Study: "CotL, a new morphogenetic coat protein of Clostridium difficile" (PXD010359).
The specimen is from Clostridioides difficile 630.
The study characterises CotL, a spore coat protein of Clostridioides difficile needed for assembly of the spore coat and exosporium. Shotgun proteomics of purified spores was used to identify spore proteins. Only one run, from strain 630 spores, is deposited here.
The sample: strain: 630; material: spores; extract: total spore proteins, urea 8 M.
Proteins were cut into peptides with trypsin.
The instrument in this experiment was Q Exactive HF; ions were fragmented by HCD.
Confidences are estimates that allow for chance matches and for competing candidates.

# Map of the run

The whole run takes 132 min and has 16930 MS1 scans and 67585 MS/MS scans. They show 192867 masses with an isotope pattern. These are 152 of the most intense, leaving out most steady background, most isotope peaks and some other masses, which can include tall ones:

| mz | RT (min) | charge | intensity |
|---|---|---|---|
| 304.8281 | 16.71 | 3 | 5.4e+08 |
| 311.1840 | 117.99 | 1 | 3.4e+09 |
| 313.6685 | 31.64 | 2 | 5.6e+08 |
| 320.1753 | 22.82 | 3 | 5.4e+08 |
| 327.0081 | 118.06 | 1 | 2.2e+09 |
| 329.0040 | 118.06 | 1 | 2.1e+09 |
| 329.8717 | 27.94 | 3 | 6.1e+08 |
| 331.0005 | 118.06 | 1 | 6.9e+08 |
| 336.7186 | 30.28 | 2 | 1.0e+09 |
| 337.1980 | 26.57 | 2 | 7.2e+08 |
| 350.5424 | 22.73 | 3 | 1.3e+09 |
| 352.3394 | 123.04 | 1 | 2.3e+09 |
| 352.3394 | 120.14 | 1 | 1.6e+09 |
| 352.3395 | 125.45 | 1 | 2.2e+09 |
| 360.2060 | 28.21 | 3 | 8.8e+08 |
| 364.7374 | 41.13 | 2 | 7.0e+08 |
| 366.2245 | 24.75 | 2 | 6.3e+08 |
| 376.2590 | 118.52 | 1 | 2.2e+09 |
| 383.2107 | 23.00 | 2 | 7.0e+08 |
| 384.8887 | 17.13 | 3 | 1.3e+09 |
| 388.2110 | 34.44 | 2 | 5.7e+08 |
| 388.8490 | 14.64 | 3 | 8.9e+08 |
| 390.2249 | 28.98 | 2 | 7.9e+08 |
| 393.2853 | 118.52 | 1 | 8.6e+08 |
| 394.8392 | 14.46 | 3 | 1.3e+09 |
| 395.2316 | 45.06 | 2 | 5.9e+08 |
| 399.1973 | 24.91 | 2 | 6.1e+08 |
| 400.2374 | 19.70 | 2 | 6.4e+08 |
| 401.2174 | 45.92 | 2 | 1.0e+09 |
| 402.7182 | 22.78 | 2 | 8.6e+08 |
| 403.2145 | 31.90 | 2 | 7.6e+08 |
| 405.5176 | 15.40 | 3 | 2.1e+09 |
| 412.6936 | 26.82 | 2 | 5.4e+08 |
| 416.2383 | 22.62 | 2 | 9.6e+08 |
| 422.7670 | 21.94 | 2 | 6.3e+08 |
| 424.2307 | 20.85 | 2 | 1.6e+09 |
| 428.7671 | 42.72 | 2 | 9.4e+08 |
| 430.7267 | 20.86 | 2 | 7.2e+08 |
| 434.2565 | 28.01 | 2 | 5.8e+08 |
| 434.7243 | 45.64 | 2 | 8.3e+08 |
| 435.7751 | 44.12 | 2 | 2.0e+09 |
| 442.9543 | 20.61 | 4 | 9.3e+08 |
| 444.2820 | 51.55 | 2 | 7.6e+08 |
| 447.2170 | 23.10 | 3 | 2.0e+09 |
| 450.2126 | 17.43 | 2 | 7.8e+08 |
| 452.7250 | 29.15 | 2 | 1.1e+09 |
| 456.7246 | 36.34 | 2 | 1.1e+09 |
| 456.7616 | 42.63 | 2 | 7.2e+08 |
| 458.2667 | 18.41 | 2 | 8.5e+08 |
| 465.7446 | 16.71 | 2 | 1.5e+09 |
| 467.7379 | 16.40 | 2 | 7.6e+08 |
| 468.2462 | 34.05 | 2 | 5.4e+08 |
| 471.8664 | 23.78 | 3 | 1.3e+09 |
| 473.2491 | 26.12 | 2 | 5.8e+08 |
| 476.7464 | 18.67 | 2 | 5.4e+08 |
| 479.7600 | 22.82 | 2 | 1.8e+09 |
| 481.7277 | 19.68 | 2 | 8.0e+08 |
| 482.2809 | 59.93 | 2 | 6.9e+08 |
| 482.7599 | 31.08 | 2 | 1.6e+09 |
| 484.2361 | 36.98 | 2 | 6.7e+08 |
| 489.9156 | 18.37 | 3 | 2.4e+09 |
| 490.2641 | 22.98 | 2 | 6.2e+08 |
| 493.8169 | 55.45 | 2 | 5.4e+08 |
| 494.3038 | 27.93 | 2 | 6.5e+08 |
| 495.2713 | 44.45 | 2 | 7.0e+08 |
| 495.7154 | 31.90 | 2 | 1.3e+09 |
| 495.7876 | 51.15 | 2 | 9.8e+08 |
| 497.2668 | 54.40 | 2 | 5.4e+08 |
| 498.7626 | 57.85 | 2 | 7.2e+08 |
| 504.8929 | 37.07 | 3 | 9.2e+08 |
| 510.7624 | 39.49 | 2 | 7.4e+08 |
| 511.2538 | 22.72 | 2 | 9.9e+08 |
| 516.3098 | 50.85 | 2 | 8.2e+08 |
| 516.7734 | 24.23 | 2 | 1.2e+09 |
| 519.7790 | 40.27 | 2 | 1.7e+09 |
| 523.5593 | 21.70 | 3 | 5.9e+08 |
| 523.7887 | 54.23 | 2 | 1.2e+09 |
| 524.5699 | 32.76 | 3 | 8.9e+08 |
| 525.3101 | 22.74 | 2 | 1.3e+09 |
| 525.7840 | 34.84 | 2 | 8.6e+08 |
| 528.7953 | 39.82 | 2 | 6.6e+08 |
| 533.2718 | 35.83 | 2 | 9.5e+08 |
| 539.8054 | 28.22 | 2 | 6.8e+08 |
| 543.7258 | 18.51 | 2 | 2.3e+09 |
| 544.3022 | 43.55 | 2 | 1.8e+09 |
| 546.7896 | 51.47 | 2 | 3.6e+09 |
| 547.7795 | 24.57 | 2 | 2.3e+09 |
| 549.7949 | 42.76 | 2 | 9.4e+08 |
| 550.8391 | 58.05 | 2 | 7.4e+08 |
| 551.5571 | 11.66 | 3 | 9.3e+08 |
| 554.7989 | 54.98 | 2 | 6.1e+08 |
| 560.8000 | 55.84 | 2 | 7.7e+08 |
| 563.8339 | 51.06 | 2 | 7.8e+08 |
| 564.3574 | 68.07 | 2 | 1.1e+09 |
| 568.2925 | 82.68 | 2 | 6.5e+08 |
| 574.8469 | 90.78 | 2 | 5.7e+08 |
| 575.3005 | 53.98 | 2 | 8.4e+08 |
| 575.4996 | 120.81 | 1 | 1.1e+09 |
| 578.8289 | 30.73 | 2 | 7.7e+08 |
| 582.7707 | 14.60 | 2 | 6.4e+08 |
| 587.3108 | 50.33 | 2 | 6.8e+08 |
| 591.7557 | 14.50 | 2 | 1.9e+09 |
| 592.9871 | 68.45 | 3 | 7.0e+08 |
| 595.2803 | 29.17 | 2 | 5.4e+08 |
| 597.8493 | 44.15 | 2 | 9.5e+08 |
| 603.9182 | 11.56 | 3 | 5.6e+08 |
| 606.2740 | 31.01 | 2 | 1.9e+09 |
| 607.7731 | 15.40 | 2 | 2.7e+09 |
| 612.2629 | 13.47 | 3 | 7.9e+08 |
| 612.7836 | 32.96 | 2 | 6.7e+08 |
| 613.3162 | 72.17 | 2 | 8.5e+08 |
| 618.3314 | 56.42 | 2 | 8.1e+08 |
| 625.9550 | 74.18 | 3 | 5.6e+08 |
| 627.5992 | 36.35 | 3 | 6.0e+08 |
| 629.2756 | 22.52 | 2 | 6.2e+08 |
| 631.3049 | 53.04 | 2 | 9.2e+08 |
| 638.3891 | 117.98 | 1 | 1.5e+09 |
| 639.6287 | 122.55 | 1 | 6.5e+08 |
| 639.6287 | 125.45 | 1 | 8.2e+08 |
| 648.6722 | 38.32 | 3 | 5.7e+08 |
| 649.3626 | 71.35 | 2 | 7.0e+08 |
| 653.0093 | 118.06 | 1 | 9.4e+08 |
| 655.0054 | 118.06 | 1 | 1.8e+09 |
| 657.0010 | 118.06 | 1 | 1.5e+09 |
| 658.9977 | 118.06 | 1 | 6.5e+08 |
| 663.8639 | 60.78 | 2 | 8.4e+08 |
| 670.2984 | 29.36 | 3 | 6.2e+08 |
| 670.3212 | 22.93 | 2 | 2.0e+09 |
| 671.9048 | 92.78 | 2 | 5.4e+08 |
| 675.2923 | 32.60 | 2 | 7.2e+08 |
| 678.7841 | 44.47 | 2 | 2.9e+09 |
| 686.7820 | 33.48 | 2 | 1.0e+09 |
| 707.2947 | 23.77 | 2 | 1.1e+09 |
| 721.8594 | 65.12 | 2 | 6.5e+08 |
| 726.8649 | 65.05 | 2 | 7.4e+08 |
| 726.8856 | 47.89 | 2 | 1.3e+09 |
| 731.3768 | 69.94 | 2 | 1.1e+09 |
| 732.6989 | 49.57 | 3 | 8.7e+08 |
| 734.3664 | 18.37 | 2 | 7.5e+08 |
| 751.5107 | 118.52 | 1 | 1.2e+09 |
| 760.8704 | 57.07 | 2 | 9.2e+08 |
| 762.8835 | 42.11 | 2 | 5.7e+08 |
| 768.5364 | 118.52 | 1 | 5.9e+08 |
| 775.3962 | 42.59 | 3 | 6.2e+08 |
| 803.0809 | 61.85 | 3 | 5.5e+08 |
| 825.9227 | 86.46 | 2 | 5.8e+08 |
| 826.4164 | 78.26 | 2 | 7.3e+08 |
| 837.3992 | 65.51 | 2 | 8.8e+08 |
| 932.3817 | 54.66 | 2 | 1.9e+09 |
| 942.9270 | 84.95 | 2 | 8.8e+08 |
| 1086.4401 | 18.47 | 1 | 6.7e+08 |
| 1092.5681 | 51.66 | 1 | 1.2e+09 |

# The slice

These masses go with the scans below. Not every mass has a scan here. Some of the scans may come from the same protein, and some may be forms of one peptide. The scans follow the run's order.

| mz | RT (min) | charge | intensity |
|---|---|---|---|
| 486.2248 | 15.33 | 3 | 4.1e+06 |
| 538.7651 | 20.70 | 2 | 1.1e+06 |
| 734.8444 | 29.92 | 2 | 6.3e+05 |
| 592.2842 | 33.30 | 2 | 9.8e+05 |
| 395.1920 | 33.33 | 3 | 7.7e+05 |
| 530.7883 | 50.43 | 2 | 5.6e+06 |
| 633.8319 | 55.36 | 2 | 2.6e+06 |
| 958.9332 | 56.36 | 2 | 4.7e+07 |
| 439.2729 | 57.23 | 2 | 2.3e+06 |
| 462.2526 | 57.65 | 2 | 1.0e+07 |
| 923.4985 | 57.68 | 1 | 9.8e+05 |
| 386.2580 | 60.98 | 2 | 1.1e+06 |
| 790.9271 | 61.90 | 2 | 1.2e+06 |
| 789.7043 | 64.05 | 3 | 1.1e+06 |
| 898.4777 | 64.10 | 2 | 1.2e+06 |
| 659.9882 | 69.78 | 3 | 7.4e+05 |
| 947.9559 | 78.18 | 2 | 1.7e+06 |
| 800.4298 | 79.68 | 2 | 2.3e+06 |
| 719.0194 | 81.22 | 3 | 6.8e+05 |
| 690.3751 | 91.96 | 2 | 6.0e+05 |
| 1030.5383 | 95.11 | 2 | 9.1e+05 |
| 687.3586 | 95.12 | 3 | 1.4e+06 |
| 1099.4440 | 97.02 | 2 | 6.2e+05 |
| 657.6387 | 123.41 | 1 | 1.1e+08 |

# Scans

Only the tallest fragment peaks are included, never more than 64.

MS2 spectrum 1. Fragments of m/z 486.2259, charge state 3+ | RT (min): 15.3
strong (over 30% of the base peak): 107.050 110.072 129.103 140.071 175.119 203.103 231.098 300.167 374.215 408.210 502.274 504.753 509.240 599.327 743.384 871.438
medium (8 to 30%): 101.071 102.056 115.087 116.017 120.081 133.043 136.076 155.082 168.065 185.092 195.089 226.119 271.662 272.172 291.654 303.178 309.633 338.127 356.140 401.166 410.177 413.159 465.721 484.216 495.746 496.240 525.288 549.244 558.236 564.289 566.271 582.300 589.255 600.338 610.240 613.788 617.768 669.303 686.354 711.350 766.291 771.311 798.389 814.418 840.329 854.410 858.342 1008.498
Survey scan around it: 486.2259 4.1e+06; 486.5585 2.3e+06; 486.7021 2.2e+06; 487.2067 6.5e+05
Matched peaks: y9 at 871.438 | a2 at 203.103 | y3 at 374.215 | y5 at 599.327 | Imm-H at 110.072 | y5++ at 300.167 | y4 at 502.274 | y1 at 175.119 | y10++ at 504.753 | y7 at 743.384 | b2 at 231.098 | b9-H2O at 840.329 | y8 at 814.418 | y12++ at 613.788 | int. SMH at 356.140 | int. PQ at 226.119 | int. SP at 185.092 | y5-NH3++ at 291.654 | int. SMH-H2O at 338.127 | int. HG at 195.089 | y2 at 303.178 | b9 at 858.342 | b8 at 771.311 | Imm-E at 102.056 | Imm-Q at 101.071 | y13-H2O++ at 669.303 | y5-NH3 at 582.300 | y6 at 686.354 | y10 at 1008.498 | y9-NH3 at 854.410 | int. SMHG at 413.159 | y10-H2O++ at 495.746 | y10-NH3++ at 496.240
Peptide matches: {"TESMHGAGSPQAQR": "99%"}
Source protein: Gamma-aminobutyrate metabolism dehydratase/isomerase [includes: 4-hydroxybutyryl-coa dehydratase vinylacetyl-coa-delta-isomerase] (abfD, Q185L4)

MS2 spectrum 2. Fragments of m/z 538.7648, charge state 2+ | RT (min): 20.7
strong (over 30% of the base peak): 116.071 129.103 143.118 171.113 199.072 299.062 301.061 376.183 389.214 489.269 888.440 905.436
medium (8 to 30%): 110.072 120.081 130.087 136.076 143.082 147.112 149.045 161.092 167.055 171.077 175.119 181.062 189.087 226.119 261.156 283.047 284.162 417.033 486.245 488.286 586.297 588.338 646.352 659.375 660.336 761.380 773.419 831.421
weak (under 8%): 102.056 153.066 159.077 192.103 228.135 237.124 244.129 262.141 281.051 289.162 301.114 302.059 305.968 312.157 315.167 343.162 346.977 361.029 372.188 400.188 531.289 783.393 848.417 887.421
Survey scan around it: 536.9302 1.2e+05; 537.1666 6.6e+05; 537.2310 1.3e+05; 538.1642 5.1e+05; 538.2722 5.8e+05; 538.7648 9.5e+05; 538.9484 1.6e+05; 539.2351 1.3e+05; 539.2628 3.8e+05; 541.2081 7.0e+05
Matched peaks: y9 at 888.440 | y1-H2O at 129.103 | y4 at 489.269 | y3 at 376.183 | a2 at 161.092 | y6 at 659.375 | y1 at 147.112 | b2 at 189.087 | b2-H2O at 171.077 | y5 at 588.338 | y1-NH3 at 130.087 | y10-H2O++ at 486.245 | y8 at 831.421 | int. GGDA at 301.114 | y2-H2O at 244.129 | int. IND at 343.162 | y2 at 262.141
Peptide matches: {"STGGDAVINDK": "99%"}
Source protein: Peptidase, M20D family (CD630_21730, Q185W0)

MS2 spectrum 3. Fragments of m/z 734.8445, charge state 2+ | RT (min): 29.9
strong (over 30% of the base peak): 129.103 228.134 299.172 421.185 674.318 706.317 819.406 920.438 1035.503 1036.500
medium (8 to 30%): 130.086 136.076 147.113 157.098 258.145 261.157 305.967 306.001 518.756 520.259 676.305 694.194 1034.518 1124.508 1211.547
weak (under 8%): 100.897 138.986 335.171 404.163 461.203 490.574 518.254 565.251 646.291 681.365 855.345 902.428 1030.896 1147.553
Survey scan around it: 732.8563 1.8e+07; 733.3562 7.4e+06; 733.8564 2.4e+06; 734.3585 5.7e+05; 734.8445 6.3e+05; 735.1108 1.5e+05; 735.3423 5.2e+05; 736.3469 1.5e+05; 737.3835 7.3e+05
Matched peaks: y6 at 706.317 | a2 at 129.103 | y3 at 421.185 | y8 at 920.438 | y7 at 819.406 | y4 at 520.259 | y1 at 147.113 | y2 at 261.157 | y10 at 1124.508 | y1-NH3 at 130.086 | y11 at 1211.547 | b3 at 258.145 | y13-H2O++ at 676.305 | b2 at 157.098 | y3-NH3 at 404.163 | y8-H2O at 902.428
Peptide matches: {"VGTSGM[Oxidation]TIGEVC[Carbamidomethyl]NK": "99%"}
Source protein: Gamma-aminobutyrate metabolism dehydratase/isomerase [includes: 4-hydroxybutyryl-coa dehydratase vinylacetyl-coa-delta-isomerase] (abfD, Q185L4)

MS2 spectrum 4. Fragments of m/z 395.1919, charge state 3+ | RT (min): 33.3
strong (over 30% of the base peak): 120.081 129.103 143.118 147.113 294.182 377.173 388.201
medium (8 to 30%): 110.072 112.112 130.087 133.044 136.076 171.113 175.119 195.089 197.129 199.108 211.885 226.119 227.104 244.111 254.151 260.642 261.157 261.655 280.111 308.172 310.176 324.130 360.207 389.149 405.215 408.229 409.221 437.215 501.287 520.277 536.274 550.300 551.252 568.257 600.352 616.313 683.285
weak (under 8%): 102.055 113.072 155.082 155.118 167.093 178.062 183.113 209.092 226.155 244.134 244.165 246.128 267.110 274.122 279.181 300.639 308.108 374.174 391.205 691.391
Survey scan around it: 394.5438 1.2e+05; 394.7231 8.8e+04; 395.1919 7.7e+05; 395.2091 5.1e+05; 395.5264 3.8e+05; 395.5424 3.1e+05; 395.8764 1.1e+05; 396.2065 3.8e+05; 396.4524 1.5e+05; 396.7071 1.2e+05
Matched peaks: y1-H2O at 129.103 | Imm-F at 120.081 | y1 at 147.113 | b3 at 388.201 | y2 at 261.157 | y4 at 568.257 | y1-NH3 at 130.087 | Imm-C(cam) at 133.044 | y3 at 408.229 | b5 at 616.313 | y5 at 683.285 | a3 at 360.207 | int. C[Carbamidomethyl]LD at 389.149 | b4 at 501.287
Peptide matches: {"KVC[Carbamidomethyl]LDC[Carbamidomethyl]FNK": "99%"}
Source protein: Fwde family protein (CD630_01720, Q18CR4)

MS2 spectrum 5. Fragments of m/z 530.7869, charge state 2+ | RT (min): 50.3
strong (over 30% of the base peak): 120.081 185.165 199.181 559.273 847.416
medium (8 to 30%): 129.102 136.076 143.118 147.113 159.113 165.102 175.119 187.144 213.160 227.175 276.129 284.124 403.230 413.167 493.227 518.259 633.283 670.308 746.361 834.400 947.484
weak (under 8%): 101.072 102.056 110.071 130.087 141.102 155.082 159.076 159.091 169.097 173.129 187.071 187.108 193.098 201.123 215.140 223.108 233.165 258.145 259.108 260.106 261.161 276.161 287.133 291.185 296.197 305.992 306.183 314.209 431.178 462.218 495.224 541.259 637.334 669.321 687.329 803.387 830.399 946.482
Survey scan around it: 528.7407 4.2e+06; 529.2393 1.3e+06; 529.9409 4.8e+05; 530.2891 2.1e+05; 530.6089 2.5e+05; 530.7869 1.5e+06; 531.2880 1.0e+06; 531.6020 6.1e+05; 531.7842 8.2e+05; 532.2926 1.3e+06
Matched peaks: y5 at 559.273 | a2 at 199.181 | Imm-F at 120.081 | y7 at 834.400 | y1-H2O at 129.102 | b2 at 227.175 | int. PGEE at 413.167 | y1 at 147.113 | y6-NH3 at 670.308 | y8 at 947.484 | int. PGE at 284.124 | y1-NH3 at 130.087 | y5-H2O at 541.259 | y6-H2O at 669.321 | y2-H2O at 258.145 | Imm-Q at 101.072 | y4 at 462.218 | Imm-E at 102.056 | y6 at 687.329
Peptide matches: {"LLFQPGEEK": "95%"}
Source protein: Peptidase, M20D family (CD630_21730, Q185W0)

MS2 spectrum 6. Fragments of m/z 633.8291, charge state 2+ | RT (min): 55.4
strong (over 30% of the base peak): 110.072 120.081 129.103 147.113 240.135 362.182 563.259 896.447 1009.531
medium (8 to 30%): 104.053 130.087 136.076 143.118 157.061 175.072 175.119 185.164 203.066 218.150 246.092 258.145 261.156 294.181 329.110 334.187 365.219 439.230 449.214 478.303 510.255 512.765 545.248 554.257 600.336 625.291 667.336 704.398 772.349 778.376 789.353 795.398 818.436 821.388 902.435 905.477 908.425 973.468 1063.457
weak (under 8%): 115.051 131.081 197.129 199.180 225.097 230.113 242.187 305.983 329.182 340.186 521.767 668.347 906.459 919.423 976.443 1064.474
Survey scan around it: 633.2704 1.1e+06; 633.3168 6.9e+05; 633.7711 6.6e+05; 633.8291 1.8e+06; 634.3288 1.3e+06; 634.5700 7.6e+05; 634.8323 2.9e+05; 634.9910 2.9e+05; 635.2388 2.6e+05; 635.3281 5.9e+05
Matched peaks: Imm-F at 120.081 | Imm-H at 110.072 | y1-H2O at 129.103 | y1 at 147.113 | b3 at 362.182 | b5 at 563.259 | b7 at 789.353 | y2 at 294.181 | y1-NH3 at 130.087 | y6 at 704.398 | b5-H2O at 545.248 | y8 at 905.477 | b8 at 902.435 | y3 at 365.219 | a3 at 334.187 | b9 at 973.468 | y4 at 478.303 | b4 at 449.214 | y7 at 818.436 | y9-H2O++ at 512.765 | a2 at 197.129 | y9++ at 521.767 | int. PEL at 340.186 | int. HS at 225.097
Peptide matches: {"[Gln->pyro-Glu]-QIHSNPELAFK": "99%"}
Source protein: Peptidase, M20D family (CD630_21730, Q185W0)
Probably co-isolated: GTVITQLDTYR, 2+, precursor 633.84. Ions: y1 at 175.119 | b3 at 258.145 | y3 at 439.230 | y4 at 554.257 | b6 at 600.336 | y5 at 667.336 | y6 at 795.398 | y7 at 896.447 | y8 at 1009.531

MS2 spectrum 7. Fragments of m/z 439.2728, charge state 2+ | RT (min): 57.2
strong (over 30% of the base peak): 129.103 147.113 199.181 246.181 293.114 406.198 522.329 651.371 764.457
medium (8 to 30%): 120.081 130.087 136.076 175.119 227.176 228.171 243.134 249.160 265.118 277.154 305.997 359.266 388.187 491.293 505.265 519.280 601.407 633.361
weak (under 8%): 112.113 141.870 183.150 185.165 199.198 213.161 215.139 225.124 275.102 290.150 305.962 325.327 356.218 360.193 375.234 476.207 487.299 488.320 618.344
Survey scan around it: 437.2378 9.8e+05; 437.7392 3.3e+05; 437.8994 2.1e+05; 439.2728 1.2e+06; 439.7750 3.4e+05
Matched peaks: a2 at 199.181 | y6 at 764.457 | int. LEY at 406.198 | y5 at 651.371 | y2 at 246.181 | int. EY at 293.114 | y1 at 147.113 | y1-H2O at 129.103 | y4 at 522.329 | int. LE at 243.134 | Imm-Y at 136.076 | int. YI-CO at 249.160 | y3 at 359.266 | b2 at 227.176 | y5-H2O at 633.361 | b4 at 519.280 | int. YI at 277.154 | int. EY-CO at 265.118 | int. LEY-H2O at 388.187 | y1-NH3 at 130.087 | int. EYIV at 505.265 | y2-H2O at 228.171 | int. LE-CO at 215.139 | int. EY-H2O at 275.102 | int. IV at 213.161 | int. IV-CO at 185.165 | int. LE-H2O at 225.124 | b3 at 356.218
Peptide matches: {"ILEYIVK": "99%"}
Source protein: Peptidase, M20D family (CD630_21730, Q185W0)

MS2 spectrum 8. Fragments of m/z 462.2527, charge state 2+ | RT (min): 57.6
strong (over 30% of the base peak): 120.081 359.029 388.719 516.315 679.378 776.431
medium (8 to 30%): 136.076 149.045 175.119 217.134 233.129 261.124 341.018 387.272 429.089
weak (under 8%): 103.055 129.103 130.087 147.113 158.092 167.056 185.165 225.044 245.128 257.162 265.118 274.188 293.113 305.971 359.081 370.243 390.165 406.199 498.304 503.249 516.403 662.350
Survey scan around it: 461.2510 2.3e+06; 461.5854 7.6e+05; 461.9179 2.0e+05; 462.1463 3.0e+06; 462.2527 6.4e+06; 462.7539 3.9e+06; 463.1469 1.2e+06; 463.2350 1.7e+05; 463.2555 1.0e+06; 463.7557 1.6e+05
Matched peaks: y5 at 679.378 | Imm-F at 120.081 | y4 at 516.315 | y6++ at 388.719 | y6 at 776.431 | int. PY-CO at 233.129 | y3 at 387.272 | a2 at 217.134 | y1 at 175.119 | Imm-Y at 136.076 | int. PY at 261.124 | int. PYE at 390.165 | int. YE at 293.113 | y2-NH3 at 257.162 | b2 at 245.128 | y2 at 274.188 | y4-H2O at 498.304 | int. YEI at 406.199 | y5-NH3 at 662.350 | int. PYEI at 503.249 | y3-NH3 at 370.243 | int. YE-CO at 265.118 | y1-NH3 at 158.092
Peptide matches: {"FPYEIVR": "99%"}
Source protein: Gamma-aminobutyrate metabolism dehydratase/isomerase [includes: 4-hydroxybutyryl-coa dehydratase vinylacetyl-coa-delta-isomerase] (abfD, Q185L4)

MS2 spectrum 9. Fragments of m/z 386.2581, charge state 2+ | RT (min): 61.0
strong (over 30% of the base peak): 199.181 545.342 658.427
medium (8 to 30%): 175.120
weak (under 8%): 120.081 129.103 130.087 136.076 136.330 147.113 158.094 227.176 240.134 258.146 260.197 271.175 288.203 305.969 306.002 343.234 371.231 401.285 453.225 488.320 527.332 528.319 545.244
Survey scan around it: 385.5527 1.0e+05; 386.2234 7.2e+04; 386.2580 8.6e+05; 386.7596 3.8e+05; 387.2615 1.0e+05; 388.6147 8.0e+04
Matched peaks: y5 at 545.342 | a2 at 199.181 | y6 at 658.427 | y1 at 175.120 | int. LGS-H2O at 240.134 | b2 at 227.176 | y5-NH3 at 528.319 | y4 at 488.320 | y2-NH3 at 271.175 | y5-H2O at 527.332 | int. LGS at 258.146 | y1-NH3 at 158.094 | y3 at 401.285 | y2 at 288.203 | b4 at 371.231 | a4 at 343.234
Peptide matches: {"LLGSLLR": "99%"}
Source protein: Uncharacterized protein (CD630_10660, Q18AS3)

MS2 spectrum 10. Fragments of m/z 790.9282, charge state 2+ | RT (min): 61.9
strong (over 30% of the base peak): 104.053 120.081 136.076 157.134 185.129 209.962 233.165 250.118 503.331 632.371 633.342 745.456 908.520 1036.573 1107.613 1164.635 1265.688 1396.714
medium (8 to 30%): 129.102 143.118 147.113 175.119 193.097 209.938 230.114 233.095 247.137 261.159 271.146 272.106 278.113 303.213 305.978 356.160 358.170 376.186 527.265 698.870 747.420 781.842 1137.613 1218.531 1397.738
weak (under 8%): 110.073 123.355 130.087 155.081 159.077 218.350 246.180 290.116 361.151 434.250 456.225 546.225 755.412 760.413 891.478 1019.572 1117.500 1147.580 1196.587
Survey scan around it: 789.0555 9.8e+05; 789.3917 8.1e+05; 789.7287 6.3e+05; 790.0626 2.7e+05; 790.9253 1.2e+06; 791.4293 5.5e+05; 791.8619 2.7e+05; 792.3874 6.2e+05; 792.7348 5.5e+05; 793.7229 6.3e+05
Matched peaks: y11 at 1265.688 | y10 at 1164.635 | y7 at 908.520 | y8 at 1036.573 | a2 at 157.134 | b2 at 185.129 | Imm-Y at 136.076 | y6 at 745.456 | y9 at 1107.613 | y4 at 503.331 | y5 at 632.371 | Imm-M at 104.053 | y12 at 1396.714 | y11++ at 633.342 | y12++ at 698.870 | y1-H2O at 129.102 | y1 at 147.113 | int. TGAQ at 358.170 | int. MT at 233.095 | y2 at 303.213 | int. TGA at 230.114 | b6-H2O at 527.265 | int. MTG-H2O at 272.106 | b5-H2O at 456.225 | int. MTG at 290.116 | int. TG at 159.077 | y1-NH3 at 130.087 | y13++ at 755.412 | int. MTGA at 361.151
Peptide matches: {"ALMTGAQYIESLRK": "99%"}
Source protein: Gamma-aminobutyrate metabolism dehydratase/isomerase [includes: 4-hydroxybutyryl-coa dehydratase vinylacetyl-coa-delta-isomerase] (abfD, Q185L4)

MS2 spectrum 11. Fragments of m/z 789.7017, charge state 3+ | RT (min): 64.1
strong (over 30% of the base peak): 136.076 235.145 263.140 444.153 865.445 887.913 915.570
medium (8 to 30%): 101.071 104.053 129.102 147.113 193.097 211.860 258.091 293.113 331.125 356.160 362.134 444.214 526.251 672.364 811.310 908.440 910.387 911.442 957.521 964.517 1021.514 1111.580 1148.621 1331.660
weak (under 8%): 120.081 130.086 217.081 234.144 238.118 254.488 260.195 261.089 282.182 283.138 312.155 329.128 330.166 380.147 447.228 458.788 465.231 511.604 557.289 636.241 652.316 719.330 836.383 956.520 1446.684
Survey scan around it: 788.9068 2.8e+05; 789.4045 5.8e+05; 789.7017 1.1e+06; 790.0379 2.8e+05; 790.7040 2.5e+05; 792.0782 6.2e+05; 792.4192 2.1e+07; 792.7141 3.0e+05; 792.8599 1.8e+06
Matched peaks: Imm-Y at 136.076 | a2 at 235.145 | y7 at 865.445 | y15++ at 887.913 | b2 at 263.140 | int. PC[Carbamidomethyl]AD at 444.153 | y1-H2O at 129.102 | y1 at 147.113 | y8 at 964.517 | int. PC[Carbamidomethyl] at 258.091 | y9 at 1111.580 | y11 at 1331.660 | int. YES-H2O at 362.134 | int. YE at 293.113 | y4 at 526.251 | int. ESL at 330.166 | y1-NH3 at 130.086 | int. YES at 380.147 | int. PC[Carbamidomethyl]A at 329.128 | y12 at 1446.684 | int. ES at 217.081 | Imm-F at 120.081 | y2 at 234.144 | int. ESL-H2O at 312.155
Peptide matches: {"VYESLPC[Carbamidomethyl]ADGYFVPNKEYSK at M+1": "99%"}
Source protein: Adenine deaminase (adeC, A0AB74Q9C6)

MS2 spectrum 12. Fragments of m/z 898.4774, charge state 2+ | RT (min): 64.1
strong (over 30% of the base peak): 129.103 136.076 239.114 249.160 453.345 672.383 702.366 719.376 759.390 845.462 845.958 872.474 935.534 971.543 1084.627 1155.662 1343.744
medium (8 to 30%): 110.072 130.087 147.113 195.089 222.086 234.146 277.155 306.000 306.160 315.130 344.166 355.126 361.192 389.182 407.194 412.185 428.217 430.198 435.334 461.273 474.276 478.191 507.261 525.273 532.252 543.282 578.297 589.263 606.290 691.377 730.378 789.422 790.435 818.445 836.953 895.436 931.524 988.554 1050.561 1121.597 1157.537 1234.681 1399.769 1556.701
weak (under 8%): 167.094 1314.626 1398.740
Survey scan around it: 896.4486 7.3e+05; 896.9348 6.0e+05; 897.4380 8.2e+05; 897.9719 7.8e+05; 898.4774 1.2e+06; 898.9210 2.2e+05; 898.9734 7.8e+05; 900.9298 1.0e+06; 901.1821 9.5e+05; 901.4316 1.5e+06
Matched peaks: y1-H2O at 129.103 | y16-NH3++ at 845.958 | y8 at 935.534 | y16-H2O++ at 845.462 | y11 at 1234.681 | y10 at 1121.597 | b5-H2O at 430.198 | y9 at 1050.561 | y1-NH3 at 130.087 | y1 at 147.113 | b6-H2O at 543.282 | Imm-H at 110.072
Peptide matches: {"SGTTTIIADPHELVNVK at M+1": "85%"}
Source protein: Adenine deaminase (adeC, A0AB74Q9C6)

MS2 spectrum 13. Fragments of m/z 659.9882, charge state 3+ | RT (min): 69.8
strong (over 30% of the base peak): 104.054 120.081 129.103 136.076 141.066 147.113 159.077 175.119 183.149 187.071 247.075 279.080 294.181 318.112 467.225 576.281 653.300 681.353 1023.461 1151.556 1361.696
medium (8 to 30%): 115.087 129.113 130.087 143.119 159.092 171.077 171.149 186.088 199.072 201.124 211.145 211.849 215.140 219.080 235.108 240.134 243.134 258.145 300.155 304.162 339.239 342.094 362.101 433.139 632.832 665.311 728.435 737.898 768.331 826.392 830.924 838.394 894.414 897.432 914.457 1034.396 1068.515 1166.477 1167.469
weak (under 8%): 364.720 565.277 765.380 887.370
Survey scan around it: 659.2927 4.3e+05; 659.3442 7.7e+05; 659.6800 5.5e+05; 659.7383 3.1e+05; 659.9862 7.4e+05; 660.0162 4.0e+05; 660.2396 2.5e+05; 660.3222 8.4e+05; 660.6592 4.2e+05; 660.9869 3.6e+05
Matched peaks: y1-H2O at 129.103 | y11++ at 681.353 | int. LP-CO at 183.149 | b3 at 318.112 | y2 at 294.181 | Imm-M at 104.054 | b2 at 187.071 | y9 at 1151.556 | y11 at 1361.696 | y1 at 147.113 | Imm-F at 120.081 | y8 at 1023.461 | int. DM at 247.075 | a2 at 159.077 | y9++ at 576.281 | y1-NH3 at 130.087 | int. LP at 211.145 | int. DM-CO at 219.080 | y14++ at 830.924 | b4 at 433.139 | y7 at 894.414 | y12++ at 737.898 | int. KE-H2O at 240.134 | int. LE at 243.134 | int. DMD at 362.101 | int. KE at 258.145 | int. LE-CO at 215.140 | y10++ at 632.832 | int. DAL at 300.155 | int. PIK at 339.239 | y6 at 765.380
Peptide matches: {"ADMDALPIKEENDLEFK": "99%"}
Source protein: Peptidase, M20D family (CD630_21730, Q185W0)

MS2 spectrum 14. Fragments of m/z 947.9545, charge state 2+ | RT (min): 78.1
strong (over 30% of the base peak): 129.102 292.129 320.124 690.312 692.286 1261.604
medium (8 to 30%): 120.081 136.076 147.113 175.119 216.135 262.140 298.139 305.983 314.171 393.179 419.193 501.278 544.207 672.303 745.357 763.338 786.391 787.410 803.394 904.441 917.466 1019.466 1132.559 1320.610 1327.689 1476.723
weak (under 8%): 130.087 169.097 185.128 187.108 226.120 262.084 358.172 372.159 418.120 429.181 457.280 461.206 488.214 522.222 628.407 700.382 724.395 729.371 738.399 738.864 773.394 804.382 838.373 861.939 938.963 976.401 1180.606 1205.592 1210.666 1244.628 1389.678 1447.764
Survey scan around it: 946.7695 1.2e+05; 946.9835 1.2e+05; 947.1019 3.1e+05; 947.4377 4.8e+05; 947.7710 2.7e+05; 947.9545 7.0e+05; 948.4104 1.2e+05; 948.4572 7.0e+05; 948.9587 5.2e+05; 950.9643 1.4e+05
Matched peaks: no ion series assigned
Peptide matches: unassigned

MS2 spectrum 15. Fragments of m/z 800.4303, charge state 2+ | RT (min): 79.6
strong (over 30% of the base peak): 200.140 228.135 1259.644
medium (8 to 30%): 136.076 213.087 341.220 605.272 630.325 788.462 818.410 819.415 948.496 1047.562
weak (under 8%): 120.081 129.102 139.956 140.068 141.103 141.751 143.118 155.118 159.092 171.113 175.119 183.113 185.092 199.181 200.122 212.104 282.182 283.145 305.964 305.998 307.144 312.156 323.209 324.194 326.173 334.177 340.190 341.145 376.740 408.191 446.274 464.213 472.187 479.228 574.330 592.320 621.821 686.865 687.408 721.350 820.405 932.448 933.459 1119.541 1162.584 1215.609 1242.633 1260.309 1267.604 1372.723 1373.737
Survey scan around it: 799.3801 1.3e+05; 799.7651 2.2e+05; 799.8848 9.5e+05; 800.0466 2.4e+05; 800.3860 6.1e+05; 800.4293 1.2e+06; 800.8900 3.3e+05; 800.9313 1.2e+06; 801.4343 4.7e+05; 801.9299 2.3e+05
Matched peaks: a2 at 200.140 | y11 at 1259.644 | b2 at 228.135 | y8 at 948.496 | b3 at 341.220 | y9 at 1047.562 | int. PD at 213.087 | y11++ at 630.325 | y7 at 788.462 | y4 at 446.274 | y5 at 574.330 | y12 M+1 at 1373.737 | y10 at 1162.584 | int. PDV at 312.156 | y1 at 175.119 | y12 at 1372.723 | int. PD-CO at 185.092 | y11-NH3 at 1242.633 | y12++ at 686.865 | int. PDVC[Carbamidomethyl] at 472.187 | y11-NH3++ at 621.821 | y6 at 687.408 | b3-NH3 at 324.194 | b3-H2O at 323.209 | int. IPD at 326.173
Peptide matches: {"NIIPDVC[Carbamidomethyl]TLQGTIR": "99%"}
Source protein: Peptidase, M20D family (CD630_21730, Q185W0)
Probably co-isolated: AVYFWNPEIATC[Carbamidomethyl]K, 2+, precursor 799.89. Ions: b2 at 171.113 | y2 at 307.144 | b3 at 334.177 | y3 at 408.191 | y4 at 479.228 | y6 at 721.350 | y7 at 818.410 | y8 at 932.448

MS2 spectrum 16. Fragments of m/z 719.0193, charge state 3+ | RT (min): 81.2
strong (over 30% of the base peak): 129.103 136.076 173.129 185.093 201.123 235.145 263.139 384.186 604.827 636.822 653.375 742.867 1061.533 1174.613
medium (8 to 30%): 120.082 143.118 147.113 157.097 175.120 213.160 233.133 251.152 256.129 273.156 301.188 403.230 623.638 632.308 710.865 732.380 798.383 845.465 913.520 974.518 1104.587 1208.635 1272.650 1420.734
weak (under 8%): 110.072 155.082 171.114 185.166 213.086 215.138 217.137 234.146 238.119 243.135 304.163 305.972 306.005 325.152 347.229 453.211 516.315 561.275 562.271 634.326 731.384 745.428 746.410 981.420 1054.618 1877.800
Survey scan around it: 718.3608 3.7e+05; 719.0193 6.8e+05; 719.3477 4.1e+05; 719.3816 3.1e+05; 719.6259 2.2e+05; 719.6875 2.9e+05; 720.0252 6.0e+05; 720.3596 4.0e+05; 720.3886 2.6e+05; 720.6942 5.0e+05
Matched peaks: y10++ at 636.822 | a2 at 173.129 | y12++ at 742.867 | b2 at 201.123 | int. PSAQ at 384.186 | y10-CH4SO++ at 604.827 | y5 at 653.375 | y12-CH4SO++ at 710.865 | y3 at 403.230 | Imm-F at 120.082 | y1 at 175.120 | y13-NH3++ at 798.383 | y10 at 1272.650 | y7 at 913.520 | int. PSA at 256.129 | y12-CH4SO at 1420.734 | Imm-H at 110.072 | y2 at 304.163 | y4 at 516.315 | int. PSA-H2O at 238.119
Peptide matches: {"SLSPSAQPDPDM[Oxidation]FLHIVER": "99%"}
Source protein: Gamma-aminobutyrate metabolism dehydratase/isomerase [includes: 4-hydroxybutyryl-coa dehydratase vinylacetyl-coa-delta-isomerase] (abfD, Q185L4)

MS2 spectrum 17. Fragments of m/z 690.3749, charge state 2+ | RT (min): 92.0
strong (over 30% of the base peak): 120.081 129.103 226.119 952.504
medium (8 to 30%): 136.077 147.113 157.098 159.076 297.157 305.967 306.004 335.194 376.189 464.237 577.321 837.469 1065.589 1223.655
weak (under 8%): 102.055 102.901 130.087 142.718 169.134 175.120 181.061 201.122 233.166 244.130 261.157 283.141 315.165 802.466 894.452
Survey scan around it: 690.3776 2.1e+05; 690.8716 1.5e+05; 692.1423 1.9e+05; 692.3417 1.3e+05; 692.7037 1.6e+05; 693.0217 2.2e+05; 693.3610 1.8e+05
Matched peaks: a2 at 129.103 | y8 at 952.504 | Imm-F at 120.081 | b3-H2O at 226.119 | y3 at 335.194 | b2 at 157.098 | y7 at 837.469 | b4-H2O at 297.157 | y1 at 147.113 | y9 at 1065.589 | y5 at 577.321 | y4 at 464.237 | y11 at 1223.655 | int. IDF at 376.189 | int. SA at 159.076 | b3 at 244.130 | b4 at 315.165 | Imm-E at 102.055 | y1-NH3 at 130.087
Peptide matches: {"GVSAIDFLLESTK": "99%"}
Source protein: Adenine deaminase (adeC, A0AB74Q9C6)

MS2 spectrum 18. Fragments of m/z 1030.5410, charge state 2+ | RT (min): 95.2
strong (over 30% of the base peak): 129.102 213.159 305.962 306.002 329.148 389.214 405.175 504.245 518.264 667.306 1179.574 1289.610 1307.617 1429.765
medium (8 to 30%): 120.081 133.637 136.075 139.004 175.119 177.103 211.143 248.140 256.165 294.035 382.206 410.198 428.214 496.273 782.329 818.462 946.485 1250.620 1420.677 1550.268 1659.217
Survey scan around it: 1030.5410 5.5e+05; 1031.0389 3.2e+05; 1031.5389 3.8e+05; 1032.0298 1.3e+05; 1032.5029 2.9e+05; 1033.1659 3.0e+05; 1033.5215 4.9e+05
Matched peaks: y14 at 1307.617 | y6 at 667.306 | y4 at 389.214 | int. GVGD at 329.148 | y14-H2O at 1289.610 | y12 at 1179.574 | y5 at 504.245 | a2 at 129.102 | b5-H2O at 410.198 | b5 at 428.214 | y13 at 1250.620 | b3 at 256.165 | Imm-Y at 136.075 | y7 at 782.329
Peptide matches: {"VGVGDVIIGAAALAADYN[Deamidated]GANK": "90%"}
Source protein: Gamma-aminobutyrate metabolism dehydratase/isomerase [includes: 4-hydroxybutyryl-coa dehydratase vinylacetyl-coa-delta-isomerase] (abfD, Q185L4)

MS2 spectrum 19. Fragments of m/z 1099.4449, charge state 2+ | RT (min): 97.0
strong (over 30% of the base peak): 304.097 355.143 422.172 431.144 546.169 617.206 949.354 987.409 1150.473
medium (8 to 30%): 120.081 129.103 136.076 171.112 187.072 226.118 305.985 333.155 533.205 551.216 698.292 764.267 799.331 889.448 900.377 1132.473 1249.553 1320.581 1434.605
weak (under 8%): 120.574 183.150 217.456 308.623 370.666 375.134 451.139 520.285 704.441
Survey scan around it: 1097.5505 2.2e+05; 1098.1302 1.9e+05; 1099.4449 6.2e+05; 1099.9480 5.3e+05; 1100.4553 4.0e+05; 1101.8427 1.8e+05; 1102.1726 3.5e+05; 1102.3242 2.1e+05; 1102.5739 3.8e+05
Matched peaks: b5 at 546.169 | b9 at 949.354 | y9 at 1150.473 | b6 at 617.206 | y8 at 987.409 | int. GMD at 304.097 | b4 at 431.144 | y3 at 422.172 | y10 at 1249.553 | y6 at 799.331 | y4 at 551.216 | y4-H2O at 533.205 | y11 at 1320.581 | y7 at 900.377 | b7 at 764.267 | int. AFN at 333.155 | Imm-F at 120.081 | y1-H2O at 129.103 | y9-H2O at 1132.473 | int. AV at 171.112 | int. DA at 187.072 | Imm-Y at 136.076 | int. GMDA at 375.134
Peptide matches: {"C[Pyro-carbamidomethyl]VGMDAFNAVYSTTFEC[Carbamidomethyl]DK": "70%"}
Source protein: Gamma-aminobutyrate metabolism dehydratase/isomerase [includes: 4-hydroxybutyryl-coa dehydratase vinylacetyl-coa-delta-isomerase] (abfD, Q185L4), if the peptide is right

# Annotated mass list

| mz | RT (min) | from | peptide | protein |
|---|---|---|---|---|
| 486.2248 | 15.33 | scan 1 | TESMHGAGSPQAQR | abfD |
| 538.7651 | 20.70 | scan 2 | STGGDAVINDK | Peptidase, M20D family (Q185W0) |
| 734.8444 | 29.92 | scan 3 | VGTSGM[Oxidation]TIGEVC[Carbamidomethyl]NK | abfD |
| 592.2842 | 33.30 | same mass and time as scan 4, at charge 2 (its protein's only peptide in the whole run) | KVC[Carbamidomethyl]LDC[Carbamidomethyl]FNK | Fwde family protein (Q18CR4) (rests on one peptide) |
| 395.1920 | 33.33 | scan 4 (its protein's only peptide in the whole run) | KVC[Carbamidomethyl]LDC[Carbamidomethyl]FNK | Fwde family protein (Q18CR4) (rests on one peptide) |
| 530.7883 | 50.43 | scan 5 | LLFQPGEEK | Peptidase, M20D family (Q185W0) |
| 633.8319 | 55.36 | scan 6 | [Gln->pyro-Glu]-QIHSNPELAFK | Peptidase, M20D family (Q185W0) |
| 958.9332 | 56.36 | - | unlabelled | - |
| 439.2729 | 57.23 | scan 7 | ILEYIVK | Peptidase, M20D family (Q185W0) |
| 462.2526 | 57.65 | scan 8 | FPYEIVR | abfD |
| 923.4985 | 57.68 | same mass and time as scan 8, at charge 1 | FPYEIVR | abfD |
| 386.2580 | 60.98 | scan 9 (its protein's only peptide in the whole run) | LLGSLLR | Uncharacterized protein (Q18AS3) (rests on one peptide) |
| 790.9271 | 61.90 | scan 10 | ALMTGAQYIESLRK | abfD |
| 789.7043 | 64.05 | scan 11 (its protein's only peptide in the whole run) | VYESLPC[Carbamidomethyl]ADGYFVPNKEYSK at M+1 | adeC (rests on one peptide) |
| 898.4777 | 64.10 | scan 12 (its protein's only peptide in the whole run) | SGTTTIIADPHELVNVK at M+1 | adeC (rests on one peptide) |
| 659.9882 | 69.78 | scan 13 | ADMDALPIKEENDLEFK | Peptidase, M20D family (Q185W0) |
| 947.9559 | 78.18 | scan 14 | unlabelled | - |
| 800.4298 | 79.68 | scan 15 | NIIPDVC[Carbamidomethyl]TLQGTIR | Peptidase, M20D family (Q185W0) |
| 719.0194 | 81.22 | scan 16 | SLSPSAQPDPDM[Oxidation]FLHIVER | abfD |
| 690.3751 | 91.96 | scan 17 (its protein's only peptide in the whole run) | GVSAIDFLLESTK | adeC (rests on one peptide) |
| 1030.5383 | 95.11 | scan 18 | VGVGDVIIGAAALAADYN[Deamidated]GANK | abfD |
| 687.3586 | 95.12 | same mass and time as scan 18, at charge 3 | VGVGDVIIGAAALAADYN[Deamidated]GANK | abfD |
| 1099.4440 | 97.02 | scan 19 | C[Pyro-carbamidomethyl]VGMDAFNAVYSTTFEC[Carbamidomethyl]DK (uncertain) | abfD, if the peptide is right |
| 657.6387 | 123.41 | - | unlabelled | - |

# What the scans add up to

- Scans 1, 3, 8, 10, 16 and 18: 6 peptides of Gamma-aminobutyrate metabolism dehydratase/isomerase [includes: 4-hydroxybutyryl-coa dehydratase vinylacetyl-coa-delta-isomerase] (abfD, Q185L4). These scans cover residues 2-15, 158-176, 302-323, 377-383, 408-421 and 455-468 of its 498 residues. Scan 19 may belong here too.
- Scans 2, 5, 6, 7, 13 and 15: 6 peptides of Peptidase, M20D family (CD630_21730, Q185W0). These scans cover residues 23-33, 78-94, 132-140, 245-258, 271-277 and 292-302 of its 391 residues.
- Scans 11, 12 and 17: 3 peptides of Adenine deaminase (adeC, A0AB74Q9C6). These scans cover residues 93-122 and 402-421 of its 565 residues.